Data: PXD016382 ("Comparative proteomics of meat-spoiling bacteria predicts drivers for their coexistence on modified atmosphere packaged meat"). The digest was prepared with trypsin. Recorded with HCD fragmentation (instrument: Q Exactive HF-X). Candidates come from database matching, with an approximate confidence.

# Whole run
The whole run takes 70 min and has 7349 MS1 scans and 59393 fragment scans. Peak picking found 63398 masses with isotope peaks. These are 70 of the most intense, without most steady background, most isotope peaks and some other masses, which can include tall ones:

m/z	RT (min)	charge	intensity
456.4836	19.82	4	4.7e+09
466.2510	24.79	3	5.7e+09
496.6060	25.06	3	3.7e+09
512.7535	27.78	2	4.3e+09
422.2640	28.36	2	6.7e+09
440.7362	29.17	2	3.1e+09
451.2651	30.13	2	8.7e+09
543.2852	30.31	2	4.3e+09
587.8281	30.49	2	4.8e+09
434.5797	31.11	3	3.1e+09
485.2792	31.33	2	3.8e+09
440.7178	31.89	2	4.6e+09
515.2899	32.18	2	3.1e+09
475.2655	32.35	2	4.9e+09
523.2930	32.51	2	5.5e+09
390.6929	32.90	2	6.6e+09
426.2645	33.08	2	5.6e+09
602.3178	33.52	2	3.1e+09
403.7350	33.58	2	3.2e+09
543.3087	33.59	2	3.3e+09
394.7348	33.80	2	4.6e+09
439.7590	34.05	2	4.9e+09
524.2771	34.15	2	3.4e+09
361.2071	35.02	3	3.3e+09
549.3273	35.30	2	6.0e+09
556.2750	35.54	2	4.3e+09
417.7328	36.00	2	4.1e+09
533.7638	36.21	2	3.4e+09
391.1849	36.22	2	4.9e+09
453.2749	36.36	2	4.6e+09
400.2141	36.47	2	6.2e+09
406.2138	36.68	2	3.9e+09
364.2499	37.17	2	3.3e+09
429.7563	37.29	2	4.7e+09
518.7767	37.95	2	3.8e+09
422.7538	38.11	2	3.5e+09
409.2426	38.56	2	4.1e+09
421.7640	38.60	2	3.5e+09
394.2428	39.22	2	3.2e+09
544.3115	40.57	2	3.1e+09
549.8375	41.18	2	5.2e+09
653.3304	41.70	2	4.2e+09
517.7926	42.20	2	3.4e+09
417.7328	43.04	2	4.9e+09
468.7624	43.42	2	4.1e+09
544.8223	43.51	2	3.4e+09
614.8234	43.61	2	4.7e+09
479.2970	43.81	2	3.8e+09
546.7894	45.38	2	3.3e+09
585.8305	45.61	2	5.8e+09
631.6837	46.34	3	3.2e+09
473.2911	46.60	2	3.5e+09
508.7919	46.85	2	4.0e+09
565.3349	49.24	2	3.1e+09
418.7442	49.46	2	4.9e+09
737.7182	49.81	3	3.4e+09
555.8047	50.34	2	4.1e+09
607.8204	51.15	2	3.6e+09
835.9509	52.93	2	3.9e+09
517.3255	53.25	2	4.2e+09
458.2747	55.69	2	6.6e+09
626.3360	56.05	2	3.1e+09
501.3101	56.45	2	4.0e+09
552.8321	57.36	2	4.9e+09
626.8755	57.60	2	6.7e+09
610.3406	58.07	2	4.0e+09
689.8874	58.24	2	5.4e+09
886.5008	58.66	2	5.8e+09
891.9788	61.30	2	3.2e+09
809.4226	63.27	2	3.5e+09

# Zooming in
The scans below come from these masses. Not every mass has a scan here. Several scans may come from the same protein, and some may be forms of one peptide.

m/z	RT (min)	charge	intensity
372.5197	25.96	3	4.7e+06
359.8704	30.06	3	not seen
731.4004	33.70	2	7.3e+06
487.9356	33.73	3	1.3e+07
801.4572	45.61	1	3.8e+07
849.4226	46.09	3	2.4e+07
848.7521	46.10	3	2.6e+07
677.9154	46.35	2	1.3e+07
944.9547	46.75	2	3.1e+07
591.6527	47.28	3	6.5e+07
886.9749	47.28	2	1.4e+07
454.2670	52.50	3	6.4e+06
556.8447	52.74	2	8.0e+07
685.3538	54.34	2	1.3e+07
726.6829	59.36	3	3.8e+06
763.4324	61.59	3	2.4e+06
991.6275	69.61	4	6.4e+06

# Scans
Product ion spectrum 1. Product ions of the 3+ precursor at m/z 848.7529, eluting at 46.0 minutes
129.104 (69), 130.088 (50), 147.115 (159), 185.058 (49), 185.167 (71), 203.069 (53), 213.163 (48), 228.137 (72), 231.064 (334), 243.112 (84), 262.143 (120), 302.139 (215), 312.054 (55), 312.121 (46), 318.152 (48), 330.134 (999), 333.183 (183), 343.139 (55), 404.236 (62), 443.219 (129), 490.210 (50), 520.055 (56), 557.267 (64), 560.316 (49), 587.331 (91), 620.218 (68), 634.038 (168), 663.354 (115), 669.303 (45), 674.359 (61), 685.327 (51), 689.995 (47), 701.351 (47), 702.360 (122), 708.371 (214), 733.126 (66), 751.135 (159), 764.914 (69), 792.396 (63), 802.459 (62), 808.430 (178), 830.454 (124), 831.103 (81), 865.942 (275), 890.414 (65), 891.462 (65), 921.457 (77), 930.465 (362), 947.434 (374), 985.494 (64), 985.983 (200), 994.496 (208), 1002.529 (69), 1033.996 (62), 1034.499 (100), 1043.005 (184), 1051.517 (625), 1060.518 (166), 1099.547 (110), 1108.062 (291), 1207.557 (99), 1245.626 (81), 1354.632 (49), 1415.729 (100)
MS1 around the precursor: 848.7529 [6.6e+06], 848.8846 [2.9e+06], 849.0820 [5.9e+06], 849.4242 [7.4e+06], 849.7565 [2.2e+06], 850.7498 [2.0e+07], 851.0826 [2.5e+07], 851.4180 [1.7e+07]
Match: DDVLNQEDSLGLNEAEKNNIADK
Confidence: firm, 99%
Source protein: Bifunctional protein PyrR (pyrR, A0A9Q3SWQ8)
Peaks accounted for:
  147.115 y1
  262.143 y2
  333.183 y3
  560.316 y5
  674.359 y6
  802.459 y7
  1002.529 y9
  1245.626 y11
  1415.729 y13
  708.371 y13++
  764.914 y14++
  808.430 y15++
  865.942 y16++
  930.465 y17++
  994.496 y18++
  1051.517 y19++
  1108.062 y20++
  231.064 b2
  330.134 b3
  443.219 b4
  557.267 b5
  685.327 b6
  129.104 y1-H2O
  130.088 y1-NH3
  921.457 y17-H2O++
  985.983 y18-NH3++
  1043.005 y19-NH3++
  1099.547 y20-NH3++
  312.121 b3-H2O
  203.069 a2
  302.139 a3
  185.167 int VL-CO
  213.163 int VL
  228.137 int LN
  243.112 int NQ
Likely also present: NGGNFM[Oxidation]IGGDDAQAWK, 2+, precursor 848.88. Ions: b4 343.139, y3 404.236, b5 490.210, y8 890.414, y9 947.434, y10 1060.518, y11 1207.557, y12 1354.632

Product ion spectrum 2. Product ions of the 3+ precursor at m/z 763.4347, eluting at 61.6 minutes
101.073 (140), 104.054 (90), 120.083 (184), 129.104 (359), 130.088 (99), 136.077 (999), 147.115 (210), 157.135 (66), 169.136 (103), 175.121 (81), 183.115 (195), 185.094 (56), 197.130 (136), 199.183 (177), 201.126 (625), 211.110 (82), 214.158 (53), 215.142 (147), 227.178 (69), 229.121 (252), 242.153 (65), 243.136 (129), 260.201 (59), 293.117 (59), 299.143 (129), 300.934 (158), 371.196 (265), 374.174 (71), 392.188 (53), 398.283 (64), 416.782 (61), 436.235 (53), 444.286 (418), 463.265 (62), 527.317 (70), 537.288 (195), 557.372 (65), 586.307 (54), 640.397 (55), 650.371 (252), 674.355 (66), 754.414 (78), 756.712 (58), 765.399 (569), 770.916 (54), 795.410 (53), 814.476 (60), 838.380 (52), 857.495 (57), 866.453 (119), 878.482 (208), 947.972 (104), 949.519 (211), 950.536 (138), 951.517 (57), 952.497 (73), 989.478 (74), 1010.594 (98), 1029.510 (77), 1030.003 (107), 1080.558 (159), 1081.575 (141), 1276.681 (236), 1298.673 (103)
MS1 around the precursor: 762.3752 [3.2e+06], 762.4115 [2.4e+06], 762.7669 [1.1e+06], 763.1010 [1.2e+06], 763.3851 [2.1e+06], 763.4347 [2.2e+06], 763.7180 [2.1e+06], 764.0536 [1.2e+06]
Match: LEQLEGVKIPVMAIDITNFR isolated at M+2
Confidence: firm, 99%
Source protein: Bifunctional protein PyrR (pyrR, A0A9Q3SWQ8)
Peaks accounted for:
  175.121 y1
  436.235 y3
  537.288 y4
  650.371 y5
  765.399 y6
  878.482 y7
  949.519 y8
  1080.558 y9
  1276.681 y11
  243.136 b2
  371.196 b3
  1010.594 b9
  215.142 a2
  398.283 int GVKI
  101.073 immonium Q
  104.054 immonium M
  120.083 immonium F

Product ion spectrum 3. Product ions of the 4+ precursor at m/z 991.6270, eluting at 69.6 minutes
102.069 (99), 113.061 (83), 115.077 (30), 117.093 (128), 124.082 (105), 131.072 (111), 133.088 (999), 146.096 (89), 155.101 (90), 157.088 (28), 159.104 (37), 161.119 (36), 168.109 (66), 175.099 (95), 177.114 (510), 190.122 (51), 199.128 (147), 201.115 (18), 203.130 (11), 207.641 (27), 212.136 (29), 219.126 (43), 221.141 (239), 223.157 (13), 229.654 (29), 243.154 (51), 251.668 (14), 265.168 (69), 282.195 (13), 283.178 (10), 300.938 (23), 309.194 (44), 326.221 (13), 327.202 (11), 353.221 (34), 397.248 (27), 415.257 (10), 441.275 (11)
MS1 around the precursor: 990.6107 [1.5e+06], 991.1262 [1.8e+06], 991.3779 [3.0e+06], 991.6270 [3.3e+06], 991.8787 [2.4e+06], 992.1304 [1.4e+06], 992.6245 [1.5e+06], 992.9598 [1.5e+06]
Match: no confident match

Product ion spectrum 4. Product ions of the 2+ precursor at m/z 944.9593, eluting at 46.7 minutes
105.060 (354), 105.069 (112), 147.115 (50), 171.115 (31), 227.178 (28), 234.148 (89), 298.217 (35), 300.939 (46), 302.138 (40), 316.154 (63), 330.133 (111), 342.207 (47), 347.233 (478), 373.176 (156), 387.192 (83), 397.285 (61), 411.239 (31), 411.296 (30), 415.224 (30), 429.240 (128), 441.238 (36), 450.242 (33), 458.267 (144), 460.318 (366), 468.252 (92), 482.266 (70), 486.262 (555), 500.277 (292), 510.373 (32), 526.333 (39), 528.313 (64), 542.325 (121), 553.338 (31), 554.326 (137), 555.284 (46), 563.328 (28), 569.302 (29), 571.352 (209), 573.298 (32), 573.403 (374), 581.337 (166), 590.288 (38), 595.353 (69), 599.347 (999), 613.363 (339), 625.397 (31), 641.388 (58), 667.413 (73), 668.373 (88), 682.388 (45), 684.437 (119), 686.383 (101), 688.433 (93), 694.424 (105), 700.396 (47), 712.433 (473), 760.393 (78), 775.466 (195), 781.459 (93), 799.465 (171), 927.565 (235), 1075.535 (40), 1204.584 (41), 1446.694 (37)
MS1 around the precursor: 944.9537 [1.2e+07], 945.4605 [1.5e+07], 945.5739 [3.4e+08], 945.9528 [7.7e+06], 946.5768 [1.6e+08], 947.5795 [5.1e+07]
Compared with scan 1, the neutral mass is about 655.33 Da lighter. Recurring here: that scan's b3 and y1. Shifted by that mass: that scan's y11 to 590.288 (y5 here), y13 to 760.393 (y7 here).
Match: DDVLNQEDSLGLNEAEK
Confidence: good, 90%
Source protein: Bifunctional protein PyrR (pyrR, A0A9Q3SWQ8)
Peaks accounted for:
  147.115 y1
  590.288 y5
  760.393 y7
  1075.535 y10
  1204.584 y11
  1446.694 y13
  330.133 b3
  302.138 a3

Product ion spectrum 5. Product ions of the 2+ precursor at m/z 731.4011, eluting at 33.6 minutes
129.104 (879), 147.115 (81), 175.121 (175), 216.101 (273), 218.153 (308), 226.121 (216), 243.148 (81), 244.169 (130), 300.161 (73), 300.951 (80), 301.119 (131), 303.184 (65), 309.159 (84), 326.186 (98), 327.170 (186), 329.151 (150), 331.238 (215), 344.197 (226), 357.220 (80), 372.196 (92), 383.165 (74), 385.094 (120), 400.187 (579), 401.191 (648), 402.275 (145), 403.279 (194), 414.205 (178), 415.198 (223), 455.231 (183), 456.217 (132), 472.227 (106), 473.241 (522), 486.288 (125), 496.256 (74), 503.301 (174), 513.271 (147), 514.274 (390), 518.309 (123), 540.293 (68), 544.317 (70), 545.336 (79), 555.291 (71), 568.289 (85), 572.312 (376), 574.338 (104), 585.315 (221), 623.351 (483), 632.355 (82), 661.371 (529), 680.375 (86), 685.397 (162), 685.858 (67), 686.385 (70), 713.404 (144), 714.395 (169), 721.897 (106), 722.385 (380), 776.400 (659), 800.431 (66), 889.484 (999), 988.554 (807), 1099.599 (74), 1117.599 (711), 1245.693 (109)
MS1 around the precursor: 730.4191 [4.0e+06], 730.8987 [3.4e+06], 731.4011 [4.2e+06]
Match: TNKEVLDSASLQR isolated at M+1
Confidence: firm, 99%
Source protein: Bifunctional protein PyrR (pyrR, A0A9Q3SWQ8)
Peaks accounted for:
  175.121 y1
  303.184 y2
  503.301 y4
  574.338 y5
  661.371 y6
  776.400 y7
  889.484 y8
  988.554 y9
  1117.599 y10
  1245.693 y11
  623.351 y11++
  680.375 y12++
  216.101 b2
  344.197 b3
  473.241 b4
  572.312 b5
  685.397 b6
  800.431 b7
  326.186 b3-H2O
  327.170 b3-NH3
  455.231 b4-H2O
  456.217 b4-NH3
  544.317 a5
  721.897 prec-H2O++
  722.385 prec-NH3++
  243.148 int NK
  357.220 int KEV

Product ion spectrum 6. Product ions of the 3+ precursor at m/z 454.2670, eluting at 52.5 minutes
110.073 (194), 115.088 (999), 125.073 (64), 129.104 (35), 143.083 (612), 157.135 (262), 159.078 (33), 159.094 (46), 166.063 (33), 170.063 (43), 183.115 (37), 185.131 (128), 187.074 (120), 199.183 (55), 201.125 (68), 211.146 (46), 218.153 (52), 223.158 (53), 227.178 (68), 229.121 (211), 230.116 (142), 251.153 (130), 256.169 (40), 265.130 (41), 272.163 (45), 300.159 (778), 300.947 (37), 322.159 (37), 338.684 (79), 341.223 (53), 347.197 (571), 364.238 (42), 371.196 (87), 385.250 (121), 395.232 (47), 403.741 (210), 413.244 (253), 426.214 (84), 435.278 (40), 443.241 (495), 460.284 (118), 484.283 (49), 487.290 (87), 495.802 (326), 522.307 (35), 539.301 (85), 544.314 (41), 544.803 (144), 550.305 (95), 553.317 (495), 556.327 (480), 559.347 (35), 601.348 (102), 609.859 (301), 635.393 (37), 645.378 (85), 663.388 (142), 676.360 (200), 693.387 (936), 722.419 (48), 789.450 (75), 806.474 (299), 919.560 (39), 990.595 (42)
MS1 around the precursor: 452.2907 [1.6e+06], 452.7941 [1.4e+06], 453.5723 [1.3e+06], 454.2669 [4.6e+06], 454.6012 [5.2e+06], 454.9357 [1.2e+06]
Match: AALDALIHIGRPN
Confidence: firm, 99%
Source protein: Bifunctional protein PyrR (pyrR, A0A9Q3SWQ8)
Peaks accounted for:
  230.116 y2
  443.241 y4
  556.327 y5
  693.387 y6
  347.197 y6++
  806.474 y7
  403.741 y7++
  919.560 y8
  460.284 y8++
  990.595 y9
  495.802 y9++
  553.317 y10++
  609.859 y11++
  645.378 y12++
  143.083 b2
  256.169 b3
  371.196 b4
  426.214 y4-NH3
  539.301 y5-NH3
  676.360 y6-NH3
  338.684 y6-NH3++
  789.450 y7-NH3
  487.290 y9-NH3++
  544.314 y10-H2O++
  544.803 y10-NH3++
  601.348 y11-NH3++
  125.073 b2-H2O
  115.088 a2
  157.135 int AL-CO
  159.078 int DA-CO
  185.131 int AL
  187.074 int DA
  199.183 int LI-CO
  201.125 int LD-CO
  223.158 int IH-CO
  227.178 int LI
  229.121 int LD
  251.153 int IH
  300.159 int ALD
  364.238 int LIH
  413.244 int LDAL
  435.278 int ALIH
  110.073 immonium H

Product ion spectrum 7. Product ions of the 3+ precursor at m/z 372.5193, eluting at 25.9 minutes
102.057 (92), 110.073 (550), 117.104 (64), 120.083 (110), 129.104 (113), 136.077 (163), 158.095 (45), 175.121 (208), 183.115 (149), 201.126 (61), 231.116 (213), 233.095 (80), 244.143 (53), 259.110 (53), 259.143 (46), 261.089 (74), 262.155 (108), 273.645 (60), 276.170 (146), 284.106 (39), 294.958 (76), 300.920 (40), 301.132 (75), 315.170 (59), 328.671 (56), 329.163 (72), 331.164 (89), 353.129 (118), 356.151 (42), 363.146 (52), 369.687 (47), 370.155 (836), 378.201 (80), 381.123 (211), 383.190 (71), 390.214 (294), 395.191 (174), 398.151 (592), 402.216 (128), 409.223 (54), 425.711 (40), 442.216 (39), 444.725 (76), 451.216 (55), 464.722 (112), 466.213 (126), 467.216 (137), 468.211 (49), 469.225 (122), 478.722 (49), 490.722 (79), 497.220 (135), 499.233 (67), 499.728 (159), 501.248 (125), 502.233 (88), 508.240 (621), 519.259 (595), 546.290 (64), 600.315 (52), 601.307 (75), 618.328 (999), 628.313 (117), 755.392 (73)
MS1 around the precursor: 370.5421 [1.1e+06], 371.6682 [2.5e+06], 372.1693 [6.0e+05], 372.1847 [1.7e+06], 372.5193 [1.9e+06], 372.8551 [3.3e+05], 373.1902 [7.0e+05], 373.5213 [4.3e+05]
Match: not identified

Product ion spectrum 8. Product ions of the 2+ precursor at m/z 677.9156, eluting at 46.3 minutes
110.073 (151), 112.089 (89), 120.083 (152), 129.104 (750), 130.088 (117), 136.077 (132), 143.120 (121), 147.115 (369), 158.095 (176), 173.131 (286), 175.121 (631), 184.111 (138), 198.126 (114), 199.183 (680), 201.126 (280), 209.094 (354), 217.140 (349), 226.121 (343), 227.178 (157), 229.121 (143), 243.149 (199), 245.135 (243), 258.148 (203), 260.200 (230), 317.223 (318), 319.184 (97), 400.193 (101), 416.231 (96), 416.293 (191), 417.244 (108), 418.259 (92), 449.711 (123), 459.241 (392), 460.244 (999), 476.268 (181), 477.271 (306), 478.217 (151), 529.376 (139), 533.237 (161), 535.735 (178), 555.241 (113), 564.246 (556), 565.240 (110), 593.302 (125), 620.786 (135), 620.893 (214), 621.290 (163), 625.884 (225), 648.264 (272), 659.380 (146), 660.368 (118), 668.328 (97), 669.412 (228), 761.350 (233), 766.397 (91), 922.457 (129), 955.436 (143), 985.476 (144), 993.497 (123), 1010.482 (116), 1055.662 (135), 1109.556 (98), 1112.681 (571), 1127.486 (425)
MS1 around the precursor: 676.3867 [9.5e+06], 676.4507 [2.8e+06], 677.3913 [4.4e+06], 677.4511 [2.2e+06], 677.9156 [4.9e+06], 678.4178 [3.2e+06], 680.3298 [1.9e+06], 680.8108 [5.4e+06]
Match: NKGGQDLILVGIK
Confidence: firm, 99%
Source protein: Bifunctional protein PyrR (pyrR, A0A9Q3SWQ8)
Peaks accounted for:
  147.115 y1
  260.200 y2
  317.223 y3
  416.293 y4
  529.376 y5
  1055.662 y10
  1112.681 y11
  620.893 y12++
  243.149 b2
  129.104 y1-H2O
  130.088 y1-NH3
  226.121 b2-NH3

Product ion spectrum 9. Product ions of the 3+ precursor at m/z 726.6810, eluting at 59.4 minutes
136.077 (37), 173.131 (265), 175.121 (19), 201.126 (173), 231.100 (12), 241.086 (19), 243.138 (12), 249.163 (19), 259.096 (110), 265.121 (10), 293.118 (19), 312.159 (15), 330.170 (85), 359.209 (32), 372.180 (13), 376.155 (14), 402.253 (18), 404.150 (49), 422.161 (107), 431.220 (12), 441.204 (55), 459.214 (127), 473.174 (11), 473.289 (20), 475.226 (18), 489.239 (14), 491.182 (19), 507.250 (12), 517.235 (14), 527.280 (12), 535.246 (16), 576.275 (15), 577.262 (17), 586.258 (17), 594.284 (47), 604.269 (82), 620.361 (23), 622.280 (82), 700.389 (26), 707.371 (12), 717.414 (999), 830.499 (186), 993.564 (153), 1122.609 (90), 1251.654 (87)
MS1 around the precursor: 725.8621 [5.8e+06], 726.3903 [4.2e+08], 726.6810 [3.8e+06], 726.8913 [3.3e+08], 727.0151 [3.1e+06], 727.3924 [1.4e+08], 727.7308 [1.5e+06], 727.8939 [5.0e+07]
Match: none found

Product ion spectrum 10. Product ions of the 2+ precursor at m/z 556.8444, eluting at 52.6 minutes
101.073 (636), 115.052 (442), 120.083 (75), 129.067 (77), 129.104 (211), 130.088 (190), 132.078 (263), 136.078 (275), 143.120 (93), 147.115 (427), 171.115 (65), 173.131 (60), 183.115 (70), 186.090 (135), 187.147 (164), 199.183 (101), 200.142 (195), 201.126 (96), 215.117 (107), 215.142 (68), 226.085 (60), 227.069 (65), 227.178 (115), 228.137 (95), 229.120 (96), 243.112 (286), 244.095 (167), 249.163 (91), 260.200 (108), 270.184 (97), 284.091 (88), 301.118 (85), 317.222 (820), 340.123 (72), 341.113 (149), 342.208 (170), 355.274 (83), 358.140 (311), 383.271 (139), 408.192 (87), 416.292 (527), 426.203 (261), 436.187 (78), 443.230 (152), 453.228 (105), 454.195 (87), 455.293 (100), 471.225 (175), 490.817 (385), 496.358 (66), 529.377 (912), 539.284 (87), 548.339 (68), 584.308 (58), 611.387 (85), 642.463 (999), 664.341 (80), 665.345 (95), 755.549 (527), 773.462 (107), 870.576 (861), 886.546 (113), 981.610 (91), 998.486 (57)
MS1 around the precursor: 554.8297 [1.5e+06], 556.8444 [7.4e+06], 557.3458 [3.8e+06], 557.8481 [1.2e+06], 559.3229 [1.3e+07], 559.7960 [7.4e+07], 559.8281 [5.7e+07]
Relative to scan 8, the neutral mass is about 242.14 Da lighter. The peaks in common include scan 8's y1, y2, y3, y4 and y5.
Match: GGQDLILVGIK
Confidence: firm, 99%
Source protein: Bifunctional protein PyrR (pyrR, A0A9Q3SWQ8)
Peaks accounted for:
  147.115 y1
  260.200 y2
  317.222 y3
  416.292 y4
  529.377 y5
  642.463 y6
  755.549 y7
  870.576 y8
  115.052 b2
  243.112 b3
  358.140 b4
  471.225 b5
  584.308 b6
  129.104 y1-H2O
  130.088 y1-NH3
  981.610 y9-NH3
  490.817 y9-H2O++
  226.085 b3-NH3
  341.113 b4-NH3
  454.195 b5-NH3
  215.117 a3
  443.230 a5
  143.120 int GI-CO
  171.115 int GI
  186.090 int GQ
  199.183 int LI-CO
  201.126 int DL-CO
  227.178 int LI
  229.120 int DL
  244.095 int QD
  270.184 int LVG
  301.118 int GQD
  342.208 int DLI
  383.271 int ILVG
  455.293 int DLIL
  101.073 immonium Q

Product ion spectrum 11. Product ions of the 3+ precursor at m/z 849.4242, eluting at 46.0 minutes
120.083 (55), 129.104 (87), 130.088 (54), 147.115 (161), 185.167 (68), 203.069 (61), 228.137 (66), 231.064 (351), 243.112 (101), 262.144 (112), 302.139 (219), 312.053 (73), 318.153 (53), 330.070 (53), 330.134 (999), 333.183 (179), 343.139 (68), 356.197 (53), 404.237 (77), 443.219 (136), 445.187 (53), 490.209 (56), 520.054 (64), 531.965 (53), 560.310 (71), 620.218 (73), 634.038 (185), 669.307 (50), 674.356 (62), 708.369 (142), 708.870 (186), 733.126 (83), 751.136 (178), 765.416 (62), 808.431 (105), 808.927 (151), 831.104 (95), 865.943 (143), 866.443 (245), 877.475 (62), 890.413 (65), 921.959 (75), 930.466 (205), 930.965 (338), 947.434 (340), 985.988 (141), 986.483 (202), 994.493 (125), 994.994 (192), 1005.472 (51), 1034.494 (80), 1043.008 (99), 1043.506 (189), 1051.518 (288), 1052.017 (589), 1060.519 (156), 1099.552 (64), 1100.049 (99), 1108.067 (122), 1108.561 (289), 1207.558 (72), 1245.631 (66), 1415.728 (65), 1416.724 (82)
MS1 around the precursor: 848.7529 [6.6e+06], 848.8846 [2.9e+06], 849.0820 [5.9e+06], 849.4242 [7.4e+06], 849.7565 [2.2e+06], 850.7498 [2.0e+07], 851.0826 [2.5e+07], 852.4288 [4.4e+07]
Match: DDVLNQEDSLGLNEAEKNNIADK isolated at M+2
Confidence: firm, 98%
Source protein: Bifunctional protein PyrR (pyrR, A0A9Q3SWQ8)
Peaks accounted for:
  147.115 y1
  262.144 y2
  333.183 y3
  560.310 y5
  674.356 y6
  1245.631 y11
  1415.728 y13
  708.369 y13++
  808.431 y15++
  865.943 y16++
  930.466 y17++
  994.493 y18++
  1051.518 y19++
  1108.067 y20++
  231.064 b2
  330.134 b3
  443.219 b4
  129.104 y1-H2O
  130.088 y1-NH3
  921.959 y17-NH3++
  985.988 y18-NH3++
  1043.008 y19-NH3++
  1099.552 y20-NH3++
  203.069 a2
  302.139 a3
  228.137 int LN
  243.112 int NQ
  356.197 int LNQ
  708.870 y13++ isotope
  808.927 y15++ isotope
  866.443 y16++ isotope
  930.965 y17++ isotope
  986.483 y18-NH3++ isotope
  994.994 y18++ isotope
  1043.506 y19-NH3++ isotope
  1052.017 y19++ isotope
  1100.049 y20-NH3++ isotope
  1108.561 y20++ isotope
  1416.724 y13 isotope

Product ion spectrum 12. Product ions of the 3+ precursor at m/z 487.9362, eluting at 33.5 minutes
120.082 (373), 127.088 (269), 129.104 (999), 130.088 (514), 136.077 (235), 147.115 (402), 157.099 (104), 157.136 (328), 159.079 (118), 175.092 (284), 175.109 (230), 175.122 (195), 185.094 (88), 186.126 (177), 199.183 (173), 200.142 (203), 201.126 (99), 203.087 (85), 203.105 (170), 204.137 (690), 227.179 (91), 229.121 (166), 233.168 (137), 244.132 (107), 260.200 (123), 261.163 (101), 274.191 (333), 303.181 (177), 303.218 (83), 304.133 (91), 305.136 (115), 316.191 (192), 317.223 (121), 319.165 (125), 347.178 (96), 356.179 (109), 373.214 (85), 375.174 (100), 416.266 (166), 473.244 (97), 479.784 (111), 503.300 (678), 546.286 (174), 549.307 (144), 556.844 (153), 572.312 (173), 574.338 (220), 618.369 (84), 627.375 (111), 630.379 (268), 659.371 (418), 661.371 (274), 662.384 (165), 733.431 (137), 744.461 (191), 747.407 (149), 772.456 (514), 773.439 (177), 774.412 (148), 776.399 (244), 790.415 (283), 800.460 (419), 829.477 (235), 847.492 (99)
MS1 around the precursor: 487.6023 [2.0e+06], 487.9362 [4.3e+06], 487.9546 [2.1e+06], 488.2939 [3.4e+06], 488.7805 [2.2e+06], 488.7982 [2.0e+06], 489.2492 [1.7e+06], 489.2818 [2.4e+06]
Match: TNKEVLDSASLQR isolated at M+1
Confidence: firm, 99%
Source protein: Bifunctional protein PyrR (pyrR, A0A9Q3SWQ8)
Peaks accounted for:
  175.122 y1
  303.181 y2
  416.266 y3
  503.300 y4
  574.338 y5
  661.371 y6
  776.399 y7
  473.244 b4
  572.312 b5

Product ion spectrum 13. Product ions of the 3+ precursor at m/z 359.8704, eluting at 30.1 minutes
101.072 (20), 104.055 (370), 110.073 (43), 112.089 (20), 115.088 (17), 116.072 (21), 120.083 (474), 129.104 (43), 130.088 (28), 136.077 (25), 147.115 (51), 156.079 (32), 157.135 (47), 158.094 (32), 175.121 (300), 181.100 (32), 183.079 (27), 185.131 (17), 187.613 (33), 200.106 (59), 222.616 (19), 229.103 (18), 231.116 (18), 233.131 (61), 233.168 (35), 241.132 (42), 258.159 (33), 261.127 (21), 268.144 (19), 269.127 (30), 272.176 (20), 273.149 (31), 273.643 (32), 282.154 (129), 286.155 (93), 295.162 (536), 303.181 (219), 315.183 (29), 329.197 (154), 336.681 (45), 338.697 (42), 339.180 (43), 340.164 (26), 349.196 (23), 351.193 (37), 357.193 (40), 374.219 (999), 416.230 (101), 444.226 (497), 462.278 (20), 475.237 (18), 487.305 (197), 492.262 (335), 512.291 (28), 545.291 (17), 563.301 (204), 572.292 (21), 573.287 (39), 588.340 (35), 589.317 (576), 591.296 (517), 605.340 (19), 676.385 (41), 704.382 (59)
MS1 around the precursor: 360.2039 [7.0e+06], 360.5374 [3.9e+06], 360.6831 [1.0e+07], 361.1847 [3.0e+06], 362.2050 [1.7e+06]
Match: TRGEFLAQR
Confidence: firm, 99%
Source protein: Bifunctional protein PyrR (pyrR, A0A9Q3SWQ8)
Peaks accounted for:
  175.121 y1
  303.181 y2
  374.219 y3
  187.613 y3++
  487.305 y4
  258.159 b2
  315.183 b3
  158.094 b3++
  444.226 b4
  222.616 b4++
  591.296 b5
  704.382 b6
  286.155 y2-NH3
  357.193 y3-NH3
  241.132 b2-NH3
  573.287 b5-H2O
  416.230 a4
  563.301 a5
  676.385 a6
  157.135 int LA-CO
  185.131 int LA
  200.106 int AQ
  101.072 immonium Q
  112.089 immonium R-NH3
  120.083 immonium F

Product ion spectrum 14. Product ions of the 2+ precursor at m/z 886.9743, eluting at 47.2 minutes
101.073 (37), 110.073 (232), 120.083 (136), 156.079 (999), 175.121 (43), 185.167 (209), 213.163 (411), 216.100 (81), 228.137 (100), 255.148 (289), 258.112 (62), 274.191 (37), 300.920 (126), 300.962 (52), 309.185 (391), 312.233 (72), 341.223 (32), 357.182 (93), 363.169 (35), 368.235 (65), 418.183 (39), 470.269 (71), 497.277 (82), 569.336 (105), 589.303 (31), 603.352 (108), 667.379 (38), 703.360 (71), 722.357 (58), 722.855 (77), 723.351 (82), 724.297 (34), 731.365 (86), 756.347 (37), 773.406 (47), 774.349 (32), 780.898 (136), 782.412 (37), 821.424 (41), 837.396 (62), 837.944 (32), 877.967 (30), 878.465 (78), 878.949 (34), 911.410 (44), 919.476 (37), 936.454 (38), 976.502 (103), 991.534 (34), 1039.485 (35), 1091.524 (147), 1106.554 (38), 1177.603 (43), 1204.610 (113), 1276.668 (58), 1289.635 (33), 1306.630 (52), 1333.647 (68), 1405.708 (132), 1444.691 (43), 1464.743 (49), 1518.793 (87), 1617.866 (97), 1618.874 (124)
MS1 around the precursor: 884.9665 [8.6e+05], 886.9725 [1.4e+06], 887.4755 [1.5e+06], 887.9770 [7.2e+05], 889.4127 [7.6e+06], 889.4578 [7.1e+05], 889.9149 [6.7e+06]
Match: VLVQEIDGHDAVEIVH
Confidence: firm, 99%
Source protein: Bifunctional protein PyrR (pyrR, A0A9Q3SWQ8)
Peaks accounted for:
  156.079 y1
  255.148 y2
  368.235 y3
  497.277 y4
  667.379 y6
  782.412 y7
  919.476 y8
  976.502 y9
  1091.524 y10
  1204.610 y11
  1333.647 y12
  731.365 y13++
  780.898 y14++
  213.163 b2
  312.233 b3
  569.336 b5
  991.534 b9
  1106.554 b10
  1177.603 b11
  589.303 b11++
  1276.668 b12
  1405.708 b13
  703.360 b13++
  1518.793 b14
  1617.866 b15
  1444.691 y13-NH3
  722.357 y13-H2O++
  722.855 y13-NH3++
  185.167 a2
  877.967 prec-H2O++
  878.465 prec-NH3++
  228.137 int VQ
  258.112 int QE
  341.223 int LVQ
  357.182 int VQE
  470.269 int LVQE
  101.073 immonium Q
  110.073 immonium H
  723.351 y13-NH3++ isotope
  1618.874 b15 isotope

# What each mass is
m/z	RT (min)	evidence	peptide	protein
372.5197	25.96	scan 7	unknown	-
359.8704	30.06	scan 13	TRGEFLAQR	pyrR
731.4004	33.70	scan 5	TNKEVLDSASLQR isolated at M+1	pyrR
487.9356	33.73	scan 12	TNKEVLDSASLQR isolated at M+1	pyrR
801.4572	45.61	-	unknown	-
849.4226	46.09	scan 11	DDVLNQEDSLGLNEAEKNNIADK isolated at M+2	pyrR
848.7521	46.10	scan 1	DDVLNQEDSLGLNEAEKNNIADK	pyrR
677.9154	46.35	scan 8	NKGGQDLILVGIK	pyrR
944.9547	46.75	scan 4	DDVLNQEDSLGLNEAEK	pyrR
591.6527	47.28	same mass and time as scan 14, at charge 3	VLVQEIDGHDAVEIVH	pyrR
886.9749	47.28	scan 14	VLVQEIDGHDAVEIVH	pyrR
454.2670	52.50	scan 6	AALDALIHIGRPN	pyrR
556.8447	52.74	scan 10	GGQDLILVGIK	pyrR
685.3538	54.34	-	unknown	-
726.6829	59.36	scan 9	unknown	-
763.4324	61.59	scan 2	LEQLEGVKIPVMAIDITNFR isolated at M+2	pyrR
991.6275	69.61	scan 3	unknown	-

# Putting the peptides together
- Scans 1, 2, 4, 5, 6, 8, 10, 11, 12, 13 and 14: 9 peptides of Bifunctional protein PyrR (pyrR, A0A9Q3SWQ8). These scans cover residues 2-14, 27-48, 53-95, 112-124 and 160-175 of its 175 residues.